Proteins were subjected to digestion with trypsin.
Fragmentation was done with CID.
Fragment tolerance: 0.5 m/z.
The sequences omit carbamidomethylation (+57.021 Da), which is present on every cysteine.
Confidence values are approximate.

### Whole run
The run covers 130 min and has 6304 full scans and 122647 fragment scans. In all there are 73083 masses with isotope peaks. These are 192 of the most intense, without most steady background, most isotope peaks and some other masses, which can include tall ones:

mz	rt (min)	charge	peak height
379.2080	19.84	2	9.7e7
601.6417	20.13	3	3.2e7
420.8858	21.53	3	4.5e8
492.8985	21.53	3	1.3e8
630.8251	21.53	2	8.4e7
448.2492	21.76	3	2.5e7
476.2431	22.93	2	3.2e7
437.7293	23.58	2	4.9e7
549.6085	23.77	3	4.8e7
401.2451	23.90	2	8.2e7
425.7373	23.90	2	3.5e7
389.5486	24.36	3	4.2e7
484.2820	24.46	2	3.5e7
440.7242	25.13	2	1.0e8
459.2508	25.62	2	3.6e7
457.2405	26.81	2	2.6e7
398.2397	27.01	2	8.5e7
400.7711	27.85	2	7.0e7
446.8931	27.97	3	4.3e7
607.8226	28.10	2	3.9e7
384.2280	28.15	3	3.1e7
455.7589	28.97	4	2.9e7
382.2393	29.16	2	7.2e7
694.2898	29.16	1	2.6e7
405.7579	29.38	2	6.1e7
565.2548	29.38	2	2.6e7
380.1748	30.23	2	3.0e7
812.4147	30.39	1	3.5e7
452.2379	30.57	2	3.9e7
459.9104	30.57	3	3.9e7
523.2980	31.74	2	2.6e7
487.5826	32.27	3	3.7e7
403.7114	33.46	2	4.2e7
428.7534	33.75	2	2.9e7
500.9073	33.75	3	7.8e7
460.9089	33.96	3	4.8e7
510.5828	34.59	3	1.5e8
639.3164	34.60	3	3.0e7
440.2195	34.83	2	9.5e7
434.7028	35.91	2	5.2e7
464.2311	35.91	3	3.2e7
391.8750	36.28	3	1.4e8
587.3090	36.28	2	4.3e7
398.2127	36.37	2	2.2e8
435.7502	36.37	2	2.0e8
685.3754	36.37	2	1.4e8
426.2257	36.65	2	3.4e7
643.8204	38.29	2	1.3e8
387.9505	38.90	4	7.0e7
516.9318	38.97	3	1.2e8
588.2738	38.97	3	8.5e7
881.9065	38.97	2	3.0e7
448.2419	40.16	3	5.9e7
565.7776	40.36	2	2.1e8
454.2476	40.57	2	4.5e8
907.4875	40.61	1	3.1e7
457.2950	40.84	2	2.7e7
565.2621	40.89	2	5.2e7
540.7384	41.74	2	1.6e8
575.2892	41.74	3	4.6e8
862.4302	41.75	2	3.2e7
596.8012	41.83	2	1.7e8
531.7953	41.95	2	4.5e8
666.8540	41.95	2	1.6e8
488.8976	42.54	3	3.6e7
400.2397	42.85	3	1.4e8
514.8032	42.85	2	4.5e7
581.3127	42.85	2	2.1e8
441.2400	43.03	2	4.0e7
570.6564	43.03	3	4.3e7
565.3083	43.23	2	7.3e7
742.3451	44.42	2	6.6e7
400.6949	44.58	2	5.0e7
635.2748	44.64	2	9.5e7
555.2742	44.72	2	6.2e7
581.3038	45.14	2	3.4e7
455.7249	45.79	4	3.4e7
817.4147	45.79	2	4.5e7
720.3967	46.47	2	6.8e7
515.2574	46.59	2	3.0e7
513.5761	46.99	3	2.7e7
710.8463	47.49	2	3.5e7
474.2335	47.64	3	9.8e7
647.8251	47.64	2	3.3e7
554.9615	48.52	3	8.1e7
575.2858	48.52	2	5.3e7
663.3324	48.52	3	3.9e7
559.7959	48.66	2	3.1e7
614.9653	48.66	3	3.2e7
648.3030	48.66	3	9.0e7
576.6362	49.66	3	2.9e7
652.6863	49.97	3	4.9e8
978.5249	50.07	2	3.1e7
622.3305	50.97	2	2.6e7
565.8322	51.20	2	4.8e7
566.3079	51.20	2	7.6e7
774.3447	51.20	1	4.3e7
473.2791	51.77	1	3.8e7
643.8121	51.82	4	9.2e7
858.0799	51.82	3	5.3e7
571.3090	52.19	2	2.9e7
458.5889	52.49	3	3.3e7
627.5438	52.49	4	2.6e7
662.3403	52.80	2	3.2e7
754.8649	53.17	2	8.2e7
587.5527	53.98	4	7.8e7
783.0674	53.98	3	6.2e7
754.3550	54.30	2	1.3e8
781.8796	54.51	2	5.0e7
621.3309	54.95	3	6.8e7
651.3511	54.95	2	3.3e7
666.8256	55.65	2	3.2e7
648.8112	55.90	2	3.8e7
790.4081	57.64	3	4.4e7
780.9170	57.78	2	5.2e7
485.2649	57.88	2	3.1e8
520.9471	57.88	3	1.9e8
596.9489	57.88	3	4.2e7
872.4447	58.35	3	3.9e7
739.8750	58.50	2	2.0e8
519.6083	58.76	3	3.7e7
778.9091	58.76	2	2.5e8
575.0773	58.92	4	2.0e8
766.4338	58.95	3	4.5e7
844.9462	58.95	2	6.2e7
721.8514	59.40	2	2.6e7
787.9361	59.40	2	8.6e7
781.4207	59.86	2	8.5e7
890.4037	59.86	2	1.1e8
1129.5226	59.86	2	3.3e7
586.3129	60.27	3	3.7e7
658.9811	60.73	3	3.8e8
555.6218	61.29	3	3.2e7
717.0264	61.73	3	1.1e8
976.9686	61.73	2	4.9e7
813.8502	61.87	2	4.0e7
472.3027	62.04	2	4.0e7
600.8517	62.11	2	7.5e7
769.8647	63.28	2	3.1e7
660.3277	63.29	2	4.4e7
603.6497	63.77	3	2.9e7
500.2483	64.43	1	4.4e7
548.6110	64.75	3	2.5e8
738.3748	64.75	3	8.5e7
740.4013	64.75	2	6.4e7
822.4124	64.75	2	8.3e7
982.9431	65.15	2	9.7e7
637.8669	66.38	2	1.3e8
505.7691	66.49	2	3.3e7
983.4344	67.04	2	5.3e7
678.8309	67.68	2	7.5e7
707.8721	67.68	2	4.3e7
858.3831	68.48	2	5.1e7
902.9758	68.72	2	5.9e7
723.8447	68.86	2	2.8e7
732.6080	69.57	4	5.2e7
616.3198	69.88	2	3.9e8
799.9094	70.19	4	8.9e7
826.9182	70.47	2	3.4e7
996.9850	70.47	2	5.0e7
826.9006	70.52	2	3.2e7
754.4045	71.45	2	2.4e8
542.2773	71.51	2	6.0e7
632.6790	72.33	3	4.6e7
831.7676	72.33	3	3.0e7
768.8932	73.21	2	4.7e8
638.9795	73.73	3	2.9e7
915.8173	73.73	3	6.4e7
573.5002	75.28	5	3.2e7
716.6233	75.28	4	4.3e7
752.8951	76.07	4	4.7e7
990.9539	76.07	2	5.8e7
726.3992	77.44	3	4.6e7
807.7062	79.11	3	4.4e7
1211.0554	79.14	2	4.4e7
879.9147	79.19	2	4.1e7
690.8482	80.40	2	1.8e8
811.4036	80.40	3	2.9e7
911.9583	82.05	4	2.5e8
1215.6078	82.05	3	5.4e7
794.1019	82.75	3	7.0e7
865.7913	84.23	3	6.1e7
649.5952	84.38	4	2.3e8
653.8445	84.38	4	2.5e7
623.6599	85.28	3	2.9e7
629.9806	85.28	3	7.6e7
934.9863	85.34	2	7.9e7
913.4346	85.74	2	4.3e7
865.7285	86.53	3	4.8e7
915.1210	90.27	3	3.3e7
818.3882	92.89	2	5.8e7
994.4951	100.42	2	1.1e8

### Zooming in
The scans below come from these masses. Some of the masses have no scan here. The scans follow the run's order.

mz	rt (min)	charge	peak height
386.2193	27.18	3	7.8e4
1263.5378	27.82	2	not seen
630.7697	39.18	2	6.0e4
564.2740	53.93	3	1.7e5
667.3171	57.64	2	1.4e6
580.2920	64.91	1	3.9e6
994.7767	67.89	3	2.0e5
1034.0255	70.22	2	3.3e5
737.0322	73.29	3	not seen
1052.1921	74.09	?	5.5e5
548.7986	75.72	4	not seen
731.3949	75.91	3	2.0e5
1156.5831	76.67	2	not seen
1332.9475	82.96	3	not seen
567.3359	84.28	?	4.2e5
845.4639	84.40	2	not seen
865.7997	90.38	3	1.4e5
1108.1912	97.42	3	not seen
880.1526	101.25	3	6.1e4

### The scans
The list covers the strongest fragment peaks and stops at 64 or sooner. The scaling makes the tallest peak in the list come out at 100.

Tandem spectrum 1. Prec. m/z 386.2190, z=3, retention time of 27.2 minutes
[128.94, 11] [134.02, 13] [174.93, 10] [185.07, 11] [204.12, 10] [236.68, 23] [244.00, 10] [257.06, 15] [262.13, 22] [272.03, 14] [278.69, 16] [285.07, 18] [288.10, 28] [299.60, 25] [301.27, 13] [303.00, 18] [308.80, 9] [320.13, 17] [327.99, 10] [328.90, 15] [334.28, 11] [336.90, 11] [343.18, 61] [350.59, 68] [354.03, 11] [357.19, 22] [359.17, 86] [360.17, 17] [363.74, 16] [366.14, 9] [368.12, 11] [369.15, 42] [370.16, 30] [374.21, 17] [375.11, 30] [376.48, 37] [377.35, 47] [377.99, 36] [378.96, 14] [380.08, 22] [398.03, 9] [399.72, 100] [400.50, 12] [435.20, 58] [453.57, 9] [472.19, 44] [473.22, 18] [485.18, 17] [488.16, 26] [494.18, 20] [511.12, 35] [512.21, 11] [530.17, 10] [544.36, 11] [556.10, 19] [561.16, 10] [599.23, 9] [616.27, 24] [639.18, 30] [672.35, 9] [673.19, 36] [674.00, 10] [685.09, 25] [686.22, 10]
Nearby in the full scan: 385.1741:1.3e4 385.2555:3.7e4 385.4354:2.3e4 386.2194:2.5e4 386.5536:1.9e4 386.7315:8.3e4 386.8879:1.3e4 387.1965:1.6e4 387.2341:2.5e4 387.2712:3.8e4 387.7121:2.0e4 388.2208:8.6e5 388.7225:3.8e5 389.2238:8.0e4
Peptide: RQAEAELALR (confidence 0.99)
Fragment matches:
ion	m/z
b7++	399.72
y3+	359.17
b6++	343.18
b8++	435.20
y4+	472.19
y2+	288.10
b6+	685.09
b5+	556.10
y4+ iso1	473.22
b2+	285.07
y3+ iso1	360.17
b4+	485.18
b5++	278.69
a2+	257.06
y5++	301.27
y6++	336.90
a1+	128.94
y1+	174.93
b6+ iso1	686.22
y6+	672.35

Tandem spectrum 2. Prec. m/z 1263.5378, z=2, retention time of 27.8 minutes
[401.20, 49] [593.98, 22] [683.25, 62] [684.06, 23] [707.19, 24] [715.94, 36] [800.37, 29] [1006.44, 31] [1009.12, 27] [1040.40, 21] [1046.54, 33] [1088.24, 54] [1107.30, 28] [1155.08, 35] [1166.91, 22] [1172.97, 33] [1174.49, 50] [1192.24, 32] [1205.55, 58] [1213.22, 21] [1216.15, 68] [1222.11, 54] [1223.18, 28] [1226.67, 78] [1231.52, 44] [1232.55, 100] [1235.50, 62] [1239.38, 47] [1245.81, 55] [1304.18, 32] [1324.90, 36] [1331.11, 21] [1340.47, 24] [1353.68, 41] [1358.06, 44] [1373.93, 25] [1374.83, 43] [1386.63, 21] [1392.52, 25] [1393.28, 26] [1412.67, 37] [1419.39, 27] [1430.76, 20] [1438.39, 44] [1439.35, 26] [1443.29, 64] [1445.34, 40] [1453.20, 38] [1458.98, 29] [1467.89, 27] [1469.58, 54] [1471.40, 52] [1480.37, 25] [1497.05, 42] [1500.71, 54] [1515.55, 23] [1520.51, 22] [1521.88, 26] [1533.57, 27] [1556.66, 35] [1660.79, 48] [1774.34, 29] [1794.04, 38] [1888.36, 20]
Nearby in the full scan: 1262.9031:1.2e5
Peptide: SGENEAQKEDSEDTGELSESQEK (confidence 0.90)
Fragment matches:
ion	m/z
y11+	1222.11
b10+	1088.24
y13+	1438.39
b7+	715.94
b12+	1304.18
y9+	1006.44
y11+ iso1	1223.18
y10+	1107.30
b13+	1419.39
y13+ iso1	1439.35
y6+	707.19
b14+	1520.51

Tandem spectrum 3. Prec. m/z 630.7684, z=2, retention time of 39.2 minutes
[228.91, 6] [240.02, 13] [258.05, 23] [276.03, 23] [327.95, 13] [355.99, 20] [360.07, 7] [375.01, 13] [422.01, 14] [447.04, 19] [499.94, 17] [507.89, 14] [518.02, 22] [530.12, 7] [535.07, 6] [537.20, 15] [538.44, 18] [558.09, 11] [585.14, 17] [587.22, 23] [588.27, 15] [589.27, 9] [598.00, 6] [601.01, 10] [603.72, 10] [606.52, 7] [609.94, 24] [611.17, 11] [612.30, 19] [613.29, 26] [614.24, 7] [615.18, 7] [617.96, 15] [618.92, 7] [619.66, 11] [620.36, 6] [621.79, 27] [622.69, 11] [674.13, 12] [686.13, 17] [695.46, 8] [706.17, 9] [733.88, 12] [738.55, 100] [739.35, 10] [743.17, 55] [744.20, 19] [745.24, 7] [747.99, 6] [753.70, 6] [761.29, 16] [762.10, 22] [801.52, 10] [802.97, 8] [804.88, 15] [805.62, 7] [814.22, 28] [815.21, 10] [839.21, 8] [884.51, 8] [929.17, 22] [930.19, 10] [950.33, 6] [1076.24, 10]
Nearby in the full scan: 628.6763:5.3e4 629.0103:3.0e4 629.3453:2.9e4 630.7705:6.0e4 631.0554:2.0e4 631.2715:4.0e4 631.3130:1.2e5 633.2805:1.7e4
Peptide: SPFDAGTYSCR (confidence 0.99)
Fragment matches:
ion	m/z
y6+	743.17
y7+	814.22
parent-H2O++	621.79
y10++	587.22
y8+	929.17
b5+	518.02
b4+	447.04
y6+ iso1	744.20
y4+	585.14
y5+	686.13
y3+	422.01
y7+ iso1	815.21
y8+ iso1	930.19
y9+	1076.24
b8+	839.21

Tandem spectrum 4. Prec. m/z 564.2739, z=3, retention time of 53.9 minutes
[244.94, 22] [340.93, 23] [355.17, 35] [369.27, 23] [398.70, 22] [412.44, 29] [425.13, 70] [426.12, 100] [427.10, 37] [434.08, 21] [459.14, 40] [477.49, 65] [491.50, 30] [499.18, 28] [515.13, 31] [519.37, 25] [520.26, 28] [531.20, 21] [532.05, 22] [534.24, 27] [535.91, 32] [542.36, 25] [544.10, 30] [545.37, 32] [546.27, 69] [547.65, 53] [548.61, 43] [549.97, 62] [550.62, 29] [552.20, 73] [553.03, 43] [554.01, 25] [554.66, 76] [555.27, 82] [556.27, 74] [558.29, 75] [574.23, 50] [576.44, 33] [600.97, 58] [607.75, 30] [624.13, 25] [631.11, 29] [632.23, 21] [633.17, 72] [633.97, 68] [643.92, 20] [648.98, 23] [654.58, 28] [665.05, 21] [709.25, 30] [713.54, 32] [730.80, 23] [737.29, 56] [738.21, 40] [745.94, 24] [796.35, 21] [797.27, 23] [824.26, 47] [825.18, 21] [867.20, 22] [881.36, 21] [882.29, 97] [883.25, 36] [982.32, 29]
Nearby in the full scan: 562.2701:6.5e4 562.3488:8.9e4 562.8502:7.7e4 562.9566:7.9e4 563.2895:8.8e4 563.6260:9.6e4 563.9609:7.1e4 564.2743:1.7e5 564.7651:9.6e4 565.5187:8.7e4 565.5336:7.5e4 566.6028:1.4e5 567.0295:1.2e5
Peptide: PSLQPWSASYDPGSAK (confidence 0.99)
Fragment matches:
ion	m/z
b4+	426.12
parent-H2O+++	558.29
y12++	633.17
b8-H2O++	425.13
y7+	737.29
y6+	574.23
y8+	824.26
y5+	459.14
b4+ iso1	427.10
y10++	491.50
b11-H2O++	607.75
b6+	709.25
y10+	982.32
y15++	797.27
y7++	369.27
b8+	867.20
b7+	796.35
b8++	434.08
y8+ iso1	825.18

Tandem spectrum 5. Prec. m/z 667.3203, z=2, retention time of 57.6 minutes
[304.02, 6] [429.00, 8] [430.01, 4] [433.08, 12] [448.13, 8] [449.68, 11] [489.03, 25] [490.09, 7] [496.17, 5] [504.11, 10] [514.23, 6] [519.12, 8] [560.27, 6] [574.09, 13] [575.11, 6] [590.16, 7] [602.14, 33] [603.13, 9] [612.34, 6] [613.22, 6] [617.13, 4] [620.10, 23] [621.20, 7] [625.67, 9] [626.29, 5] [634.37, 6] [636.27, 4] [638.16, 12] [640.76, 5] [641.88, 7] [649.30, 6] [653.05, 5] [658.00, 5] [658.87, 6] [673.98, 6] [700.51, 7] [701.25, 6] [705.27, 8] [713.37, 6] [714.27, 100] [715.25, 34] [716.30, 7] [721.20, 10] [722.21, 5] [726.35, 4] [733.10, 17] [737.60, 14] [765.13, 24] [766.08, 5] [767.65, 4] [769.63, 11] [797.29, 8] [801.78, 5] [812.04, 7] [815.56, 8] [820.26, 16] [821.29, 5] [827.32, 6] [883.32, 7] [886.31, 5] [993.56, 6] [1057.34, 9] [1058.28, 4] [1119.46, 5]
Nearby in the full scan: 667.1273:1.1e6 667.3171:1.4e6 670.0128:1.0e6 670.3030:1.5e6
Peptide: EFDDLPLAEQ[Deamidated]R (confidence 0.98)
Fragment matches:
ion	m/z
y6+	714.27
y6+ iso1	715.25
b5-H2O+	602.14
b4-H2O+	489.03
b5+	620.10
y3+	433.08
y4+	504.11
b5-H2O+ iso1	603.13
y9+	1057.34
b5+ iso1	621.20
b8-H2O+	883.32
b4-H2O+ iso1	490.09
y7+	827.32
y2+	304.02
y5+	617.13
y9+ iso1	1058.28

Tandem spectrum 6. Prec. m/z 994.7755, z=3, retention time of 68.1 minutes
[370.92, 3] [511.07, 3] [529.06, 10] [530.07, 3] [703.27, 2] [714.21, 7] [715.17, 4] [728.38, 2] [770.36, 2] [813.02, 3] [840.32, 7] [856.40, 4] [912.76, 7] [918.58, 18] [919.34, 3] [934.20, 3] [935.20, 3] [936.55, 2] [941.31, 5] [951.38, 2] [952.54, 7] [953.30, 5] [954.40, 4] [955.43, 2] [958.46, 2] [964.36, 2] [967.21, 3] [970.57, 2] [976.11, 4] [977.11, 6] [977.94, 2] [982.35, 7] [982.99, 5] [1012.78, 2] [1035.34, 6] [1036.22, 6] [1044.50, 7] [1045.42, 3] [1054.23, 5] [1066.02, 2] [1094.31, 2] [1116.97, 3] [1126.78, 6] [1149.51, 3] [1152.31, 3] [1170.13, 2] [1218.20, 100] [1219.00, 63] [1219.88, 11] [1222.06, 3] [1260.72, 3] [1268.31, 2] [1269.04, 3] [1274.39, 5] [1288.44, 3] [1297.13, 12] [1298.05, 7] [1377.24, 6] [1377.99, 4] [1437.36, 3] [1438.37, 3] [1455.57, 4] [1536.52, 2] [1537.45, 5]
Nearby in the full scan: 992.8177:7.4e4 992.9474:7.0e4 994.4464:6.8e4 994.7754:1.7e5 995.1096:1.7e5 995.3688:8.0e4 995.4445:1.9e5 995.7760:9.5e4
Peptide: EVCGTPSYLAPEIIQCSMDDGHPGYGK as its M+1 isotope (confidence 0.85) / anything else (confidence 0.15)
Fragment matches:
ion	m/z
y22++	1218.20
y25+++	918.58
y24++	1297.13
b5-H2O+	529.06
y19++	1044.50
y17++	952.54
y25++	1377.24
b5-H2O+ iso1	530.07

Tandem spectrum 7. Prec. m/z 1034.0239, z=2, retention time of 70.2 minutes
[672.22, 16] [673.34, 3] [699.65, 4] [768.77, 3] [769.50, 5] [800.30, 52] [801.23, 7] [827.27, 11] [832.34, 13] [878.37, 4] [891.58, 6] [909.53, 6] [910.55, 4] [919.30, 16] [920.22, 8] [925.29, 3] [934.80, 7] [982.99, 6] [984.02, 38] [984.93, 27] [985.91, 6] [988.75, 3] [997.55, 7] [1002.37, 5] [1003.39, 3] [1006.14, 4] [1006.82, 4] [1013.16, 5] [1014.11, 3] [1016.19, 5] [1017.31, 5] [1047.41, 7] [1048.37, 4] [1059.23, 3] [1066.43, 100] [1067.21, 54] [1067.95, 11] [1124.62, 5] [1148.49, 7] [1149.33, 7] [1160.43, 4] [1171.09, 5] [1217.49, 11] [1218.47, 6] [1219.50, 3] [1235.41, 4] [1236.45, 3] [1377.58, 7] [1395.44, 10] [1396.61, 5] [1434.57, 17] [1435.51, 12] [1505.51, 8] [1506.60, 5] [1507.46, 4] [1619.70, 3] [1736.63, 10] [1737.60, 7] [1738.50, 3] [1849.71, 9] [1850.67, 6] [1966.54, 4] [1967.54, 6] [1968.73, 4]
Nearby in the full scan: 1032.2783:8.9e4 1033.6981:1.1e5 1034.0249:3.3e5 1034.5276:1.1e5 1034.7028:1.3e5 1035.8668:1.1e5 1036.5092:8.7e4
Peptide: VVSYLAGCGLQSCPMLLAK (confidence 0.99)
Fragment matches:
ion	m/z
y18++	984.02
y13+	1434.57
y6+ or b7-H2O+	672.22
y8+	919.30
y7+	832.34
y13+ iso1	1435.51
y11+	1217.49
b13+	1395.44
b16+	1736.63
b17+	1849.71
y8+ iso1	920.22
y14+	1505.51
b11+	1148.49
y9+	1047.41
y17++	934.80
b16+ iso1	1737.60
b11+ iso1	1149.33
y14+ iso1	1506.60
b10-H2O+	1002.37
b13+ iso1	1396.61
b12+	1235.41
y10+	1160.43
y9+ iso1	1048.37
b12+ iso1	1236.45
b10-H2O+ iso1	1003.39

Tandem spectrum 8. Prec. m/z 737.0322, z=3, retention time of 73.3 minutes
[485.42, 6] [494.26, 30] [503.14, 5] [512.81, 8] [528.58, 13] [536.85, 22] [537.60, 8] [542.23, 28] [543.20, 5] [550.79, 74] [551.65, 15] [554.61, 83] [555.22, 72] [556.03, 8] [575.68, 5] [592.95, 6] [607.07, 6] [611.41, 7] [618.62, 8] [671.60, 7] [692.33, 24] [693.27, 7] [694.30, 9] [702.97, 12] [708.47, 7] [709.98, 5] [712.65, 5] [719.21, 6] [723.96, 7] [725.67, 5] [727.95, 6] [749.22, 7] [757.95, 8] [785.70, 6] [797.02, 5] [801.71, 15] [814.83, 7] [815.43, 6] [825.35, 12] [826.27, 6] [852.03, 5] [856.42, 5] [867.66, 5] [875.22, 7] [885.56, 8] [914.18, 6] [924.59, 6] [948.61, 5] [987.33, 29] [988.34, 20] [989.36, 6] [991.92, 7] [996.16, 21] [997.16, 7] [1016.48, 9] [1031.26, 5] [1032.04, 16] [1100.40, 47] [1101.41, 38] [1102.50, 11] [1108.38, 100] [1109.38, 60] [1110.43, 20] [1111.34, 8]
Peptide: NIIHTYNMLPDAMSFELAK as its M+1 isotope (confidence 0.90)
Fragment matches:
ion	m/z
y10+	1108.38
y10++	554.61
b9++	550.79
y10+ iso1	1109.38
b9+	1100.40
b9+ iso1	1101.41
b8++	494.26
b8+	987.33
b9-NH3++ or b9-H2O++	542.23
b12++	692.33
b17++	996.16
b8+ iso1	988.34
b14++	801.71
y7+	825.35
y6+	694.30
y14++	815.43
y7+ iso1	826.27
b7+	856.42

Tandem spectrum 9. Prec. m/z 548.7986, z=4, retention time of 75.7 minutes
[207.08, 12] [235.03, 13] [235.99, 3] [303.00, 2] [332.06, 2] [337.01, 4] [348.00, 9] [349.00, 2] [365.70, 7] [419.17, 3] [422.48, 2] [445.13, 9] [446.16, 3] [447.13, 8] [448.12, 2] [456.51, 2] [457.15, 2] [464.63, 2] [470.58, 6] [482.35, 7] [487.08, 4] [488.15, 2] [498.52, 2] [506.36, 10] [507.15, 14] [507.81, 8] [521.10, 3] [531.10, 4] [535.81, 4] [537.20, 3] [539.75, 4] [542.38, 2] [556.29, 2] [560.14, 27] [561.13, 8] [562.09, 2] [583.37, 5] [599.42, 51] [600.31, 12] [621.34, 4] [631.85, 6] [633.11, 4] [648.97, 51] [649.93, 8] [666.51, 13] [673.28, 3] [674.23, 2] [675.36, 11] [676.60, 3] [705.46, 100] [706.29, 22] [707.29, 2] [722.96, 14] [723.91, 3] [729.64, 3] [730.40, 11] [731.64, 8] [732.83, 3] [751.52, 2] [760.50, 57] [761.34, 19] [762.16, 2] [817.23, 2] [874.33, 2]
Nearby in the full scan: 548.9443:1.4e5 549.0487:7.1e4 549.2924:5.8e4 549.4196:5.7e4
Peptide: TGHVEIVEHFLSLGLDINAK (confidence 0.90)
Fragment matches:
ion	m/z
b14++	760.50
y5+	560.14
b13-H2O++	722.96
b14+++ or b5-NH3+	507.15
b12-H2O++	666.51
b12++	675.36
y7+	730.40
y4+	445.13
y5+ iso1	561.13
b11++	631.85
y6+	673.28
y4+ iso1	446.16
y3+	332.06

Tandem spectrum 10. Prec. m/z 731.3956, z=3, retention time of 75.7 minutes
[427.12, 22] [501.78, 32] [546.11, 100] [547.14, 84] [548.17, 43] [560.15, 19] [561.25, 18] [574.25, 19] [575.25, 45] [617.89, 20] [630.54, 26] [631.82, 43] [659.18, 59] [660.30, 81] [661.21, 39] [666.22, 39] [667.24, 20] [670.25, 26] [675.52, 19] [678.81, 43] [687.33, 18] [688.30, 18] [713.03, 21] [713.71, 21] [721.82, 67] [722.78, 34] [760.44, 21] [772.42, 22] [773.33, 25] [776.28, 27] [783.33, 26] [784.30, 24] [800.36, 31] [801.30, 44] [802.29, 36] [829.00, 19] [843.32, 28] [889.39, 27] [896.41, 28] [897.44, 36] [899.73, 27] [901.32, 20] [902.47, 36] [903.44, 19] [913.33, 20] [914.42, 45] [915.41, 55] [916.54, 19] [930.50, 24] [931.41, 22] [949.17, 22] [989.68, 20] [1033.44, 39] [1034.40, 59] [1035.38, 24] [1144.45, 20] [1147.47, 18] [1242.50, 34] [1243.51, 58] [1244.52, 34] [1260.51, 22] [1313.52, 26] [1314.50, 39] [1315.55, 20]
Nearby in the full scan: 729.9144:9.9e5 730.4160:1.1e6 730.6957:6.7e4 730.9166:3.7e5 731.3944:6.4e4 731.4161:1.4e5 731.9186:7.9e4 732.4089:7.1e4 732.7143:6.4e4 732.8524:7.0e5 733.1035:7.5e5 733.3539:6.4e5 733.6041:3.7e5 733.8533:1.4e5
Same neutral mass as scan 9, at another charge and at about the same time. The peaks in common include scan 9's b11++, b12++, b14++ and y5+.
Peptide: TGHVEIVEHFLSLGLDINAK (confidence 0.90)
Fragment matches:
ion	m/z
b18+++	659.18
b10++	575.25
b11++	631.82
y18+++	678.81
b9++	501.78
y8+	843.32
y16++	899.73
y9+	930.50
y17++	949.17
b14++	760.44
b12++	675.52
y5+	560.15

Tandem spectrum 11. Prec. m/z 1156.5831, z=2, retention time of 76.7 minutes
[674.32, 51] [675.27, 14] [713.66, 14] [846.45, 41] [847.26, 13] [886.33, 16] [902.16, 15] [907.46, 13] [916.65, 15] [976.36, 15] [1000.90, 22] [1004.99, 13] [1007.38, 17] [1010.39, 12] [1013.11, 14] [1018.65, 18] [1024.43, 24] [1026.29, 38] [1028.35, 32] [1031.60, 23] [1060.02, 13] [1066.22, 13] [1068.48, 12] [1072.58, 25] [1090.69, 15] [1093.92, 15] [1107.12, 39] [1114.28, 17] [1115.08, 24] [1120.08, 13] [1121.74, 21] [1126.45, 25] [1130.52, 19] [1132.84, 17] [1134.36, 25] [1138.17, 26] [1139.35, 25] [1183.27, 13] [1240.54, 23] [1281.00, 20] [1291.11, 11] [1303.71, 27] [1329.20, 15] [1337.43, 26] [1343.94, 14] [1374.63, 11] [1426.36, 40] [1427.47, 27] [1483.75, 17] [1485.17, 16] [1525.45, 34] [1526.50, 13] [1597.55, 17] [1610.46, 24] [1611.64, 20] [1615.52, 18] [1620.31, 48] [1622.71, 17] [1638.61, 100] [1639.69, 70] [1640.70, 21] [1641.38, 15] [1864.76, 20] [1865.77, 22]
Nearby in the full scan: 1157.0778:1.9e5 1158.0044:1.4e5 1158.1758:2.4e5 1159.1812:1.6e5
Peptide: no reliable match

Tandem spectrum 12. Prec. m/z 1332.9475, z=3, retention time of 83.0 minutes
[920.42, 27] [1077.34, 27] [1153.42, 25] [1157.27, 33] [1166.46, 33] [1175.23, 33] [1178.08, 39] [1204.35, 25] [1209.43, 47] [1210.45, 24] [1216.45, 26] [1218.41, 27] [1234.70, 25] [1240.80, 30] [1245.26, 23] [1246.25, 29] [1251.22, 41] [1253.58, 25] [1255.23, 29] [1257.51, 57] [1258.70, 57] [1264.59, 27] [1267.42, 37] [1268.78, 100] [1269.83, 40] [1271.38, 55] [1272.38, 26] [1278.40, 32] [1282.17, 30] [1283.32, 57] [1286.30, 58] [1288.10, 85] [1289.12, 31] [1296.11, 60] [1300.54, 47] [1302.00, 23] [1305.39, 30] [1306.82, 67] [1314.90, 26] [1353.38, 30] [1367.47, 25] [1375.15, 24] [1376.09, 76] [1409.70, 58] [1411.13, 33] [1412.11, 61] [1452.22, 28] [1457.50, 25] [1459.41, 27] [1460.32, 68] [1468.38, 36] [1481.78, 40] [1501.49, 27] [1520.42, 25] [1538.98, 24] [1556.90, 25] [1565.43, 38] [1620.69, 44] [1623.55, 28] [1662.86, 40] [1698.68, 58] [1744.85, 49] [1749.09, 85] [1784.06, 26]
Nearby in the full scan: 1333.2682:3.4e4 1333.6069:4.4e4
Peptide: EGQDATACEVNPLACLSQTATCAPEIPAFSHGGFAYR (confidence 0.90)
Fragment matches:
ion	m/z
y32++	1749.09
y24++	1306.82
y26++	1412.11
y31++	1698.68
y23++	1271.38
y11+	1209.43
y30++	1662.86
y32+++	1166.46
b24-H2O++	1264.59
b13-H2O+	1367.47
y11+ iso1	1210.45

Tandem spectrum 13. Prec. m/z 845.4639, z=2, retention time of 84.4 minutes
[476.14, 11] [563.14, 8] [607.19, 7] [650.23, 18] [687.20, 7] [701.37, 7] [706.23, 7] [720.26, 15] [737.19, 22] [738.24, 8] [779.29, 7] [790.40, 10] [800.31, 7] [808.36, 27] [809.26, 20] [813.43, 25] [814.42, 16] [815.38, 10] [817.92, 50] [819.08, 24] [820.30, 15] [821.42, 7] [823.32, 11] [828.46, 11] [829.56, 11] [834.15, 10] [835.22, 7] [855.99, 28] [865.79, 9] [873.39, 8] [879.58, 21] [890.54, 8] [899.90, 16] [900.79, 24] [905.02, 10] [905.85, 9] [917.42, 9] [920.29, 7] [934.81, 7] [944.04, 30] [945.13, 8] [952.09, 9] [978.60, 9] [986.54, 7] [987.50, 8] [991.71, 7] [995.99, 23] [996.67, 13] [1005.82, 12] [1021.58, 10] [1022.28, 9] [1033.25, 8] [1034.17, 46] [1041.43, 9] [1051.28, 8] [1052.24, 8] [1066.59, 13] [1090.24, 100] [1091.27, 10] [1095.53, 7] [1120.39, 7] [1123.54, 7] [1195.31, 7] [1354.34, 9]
Peptide: unidentified

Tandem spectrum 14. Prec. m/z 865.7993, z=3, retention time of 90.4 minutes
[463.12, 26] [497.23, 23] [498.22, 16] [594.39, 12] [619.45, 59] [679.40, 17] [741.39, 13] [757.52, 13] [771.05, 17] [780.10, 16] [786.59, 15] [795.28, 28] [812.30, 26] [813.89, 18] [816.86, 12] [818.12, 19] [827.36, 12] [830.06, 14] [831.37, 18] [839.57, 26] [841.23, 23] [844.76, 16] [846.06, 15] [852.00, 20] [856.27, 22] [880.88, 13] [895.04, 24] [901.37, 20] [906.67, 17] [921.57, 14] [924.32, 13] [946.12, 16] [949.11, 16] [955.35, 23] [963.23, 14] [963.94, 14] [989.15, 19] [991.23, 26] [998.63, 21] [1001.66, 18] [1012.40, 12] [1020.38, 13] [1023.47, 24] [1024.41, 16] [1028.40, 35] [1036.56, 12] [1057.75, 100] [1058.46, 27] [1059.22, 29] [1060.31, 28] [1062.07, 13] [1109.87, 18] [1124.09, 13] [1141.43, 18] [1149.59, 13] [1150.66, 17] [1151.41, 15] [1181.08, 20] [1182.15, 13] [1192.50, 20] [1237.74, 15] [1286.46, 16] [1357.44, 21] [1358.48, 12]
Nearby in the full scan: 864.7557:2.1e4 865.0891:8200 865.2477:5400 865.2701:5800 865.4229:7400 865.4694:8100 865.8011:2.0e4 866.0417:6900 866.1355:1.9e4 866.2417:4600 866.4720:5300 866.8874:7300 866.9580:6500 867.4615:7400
Peptide: not identified

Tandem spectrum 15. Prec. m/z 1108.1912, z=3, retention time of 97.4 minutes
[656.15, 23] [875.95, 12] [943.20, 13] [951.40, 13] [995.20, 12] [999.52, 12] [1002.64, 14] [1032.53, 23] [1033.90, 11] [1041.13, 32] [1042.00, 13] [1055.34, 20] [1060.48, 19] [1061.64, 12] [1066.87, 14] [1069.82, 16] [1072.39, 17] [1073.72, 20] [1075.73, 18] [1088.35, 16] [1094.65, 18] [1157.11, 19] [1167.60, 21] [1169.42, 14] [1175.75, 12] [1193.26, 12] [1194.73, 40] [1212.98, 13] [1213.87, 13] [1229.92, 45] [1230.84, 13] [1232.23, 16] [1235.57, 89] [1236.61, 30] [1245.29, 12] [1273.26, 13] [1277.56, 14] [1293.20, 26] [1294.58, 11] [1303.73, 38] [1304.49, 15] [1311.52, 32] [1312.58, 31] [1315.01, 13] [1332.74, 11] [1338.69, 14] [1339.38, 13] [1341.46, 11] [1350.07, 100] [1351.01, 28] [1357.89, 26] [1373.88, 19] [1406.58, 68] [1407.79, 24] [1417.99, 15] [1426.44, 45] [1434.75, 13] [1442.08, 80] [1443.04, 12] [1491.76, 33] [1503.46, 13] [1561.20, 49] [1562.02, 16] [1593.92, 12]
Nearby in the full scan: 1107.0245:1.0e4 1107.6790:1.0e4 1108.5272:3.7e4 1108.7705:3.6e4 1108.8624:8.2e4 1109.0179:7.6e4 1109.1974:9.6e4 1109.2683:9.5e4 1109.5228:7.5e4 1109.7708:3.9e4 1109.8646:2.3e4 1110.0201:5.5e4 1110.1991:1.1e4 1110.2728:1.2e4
Peptide: EKQATSDVQESTQESAAVEKLEEDWEINK as its M+1 isotope (confidence 0.65) / anything else (confidence 0.35)
Fragment matches:
ion	m/z
y10+	1303.73
y18++	1060.48
y21++	1232.23
y23++	1339.38
y9+	1175.75

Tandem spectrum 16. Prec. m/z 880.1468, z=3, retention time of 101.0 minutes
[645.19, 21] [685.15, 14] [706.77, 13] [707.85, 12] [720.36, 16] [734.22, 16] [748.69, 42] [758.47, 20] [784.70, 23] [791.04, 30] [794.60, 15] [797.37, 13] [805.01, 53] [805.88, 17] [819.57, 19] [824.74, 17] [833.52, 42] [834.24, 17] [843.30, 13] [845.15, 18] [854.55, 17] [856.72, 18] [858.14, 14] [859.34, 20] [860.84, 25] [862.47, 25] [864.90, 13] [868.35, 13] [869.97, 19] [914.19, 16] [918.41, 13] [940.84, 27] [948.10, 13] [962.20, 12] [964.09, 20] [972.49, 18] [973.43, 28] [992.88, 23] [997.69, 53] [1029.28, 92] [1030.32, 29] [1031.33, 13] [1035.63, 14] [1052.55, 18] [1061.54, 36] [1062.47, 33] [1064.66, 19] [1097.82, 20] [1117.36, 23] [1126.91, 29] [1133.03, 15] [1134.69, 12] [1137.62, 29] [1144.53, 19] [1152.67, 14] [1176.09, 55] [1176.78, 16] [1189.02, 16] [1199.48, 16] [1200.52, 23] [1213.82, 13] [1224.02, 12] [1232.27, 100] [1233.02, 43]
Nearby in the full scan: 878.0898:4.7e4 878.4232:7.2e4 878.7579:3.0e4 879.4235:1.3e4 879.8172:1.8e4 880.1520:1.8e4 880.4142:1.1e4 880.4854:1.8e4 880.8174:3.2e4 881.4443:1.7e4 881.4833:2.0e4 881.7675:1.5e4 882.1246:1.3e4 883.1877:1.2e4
Peptide: LQ[Deamidated]QHGIPVFIFSAGIGDVLEEVIR (confidence 0.45) / LQQ[Deamidated]HGIPVFIFSAGIGDVLEEVIR (confidence 0.40)
The site of the modification is ambiguous.
Fragment matches for the leading candidate:
ion	m/z
b22++	1176.09
b19++	997.69
b14++	748.69
y5+	645.19
y6+	758.47
y8+	972.49
b16++	834.24
y11+	1199.48
b13++	720.36
b12++	685.15
b10+ or y21++	1134.69

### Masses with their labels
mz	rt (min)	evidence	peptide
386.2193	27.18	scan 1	RQAEAELALR
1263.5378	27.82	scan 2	SGENEAQKEDSEDTGELSESQEK
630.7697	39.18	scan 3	SPFDAGTYSCR
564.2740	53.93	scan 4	PSLQPWSASYDPGSAK
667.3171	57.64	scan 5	EFDDLPLAEQ[Deamidated]R
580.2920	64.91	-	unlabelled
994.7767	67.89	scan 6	EVCGTPSYLAPEIIQCSMDDGHPGYGK as its M+1 isotope
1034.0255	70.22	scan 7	VVSYLAGCGLQSCPMLLAK
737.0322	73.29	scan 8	NIIHTYNMLPDAMSFELAK as its M+1 isotope
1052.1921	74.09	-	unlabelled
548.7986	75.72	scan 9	TGHVEIVEHFLSLGLDINAK
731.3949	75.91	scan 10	TGHVEIVEHFLSLGLDINAK
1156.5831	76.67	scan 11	unlabelled
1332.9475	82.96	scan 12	EGQDATACEVNPLACLSQTATCAPEIPAFSHGGFAYR
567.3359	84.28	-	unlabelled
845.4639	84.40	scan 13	unlabelled
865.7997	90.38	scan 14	unlabelled
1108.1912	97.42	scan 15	EKQATSDVQESTQESAAVEKLEEDWEINK as its M+1 isotope (uncertain)
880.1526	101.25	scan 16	LQ[Deamidated]QHGIPVFIFSAGIGDVLEEVIR (site uncertain)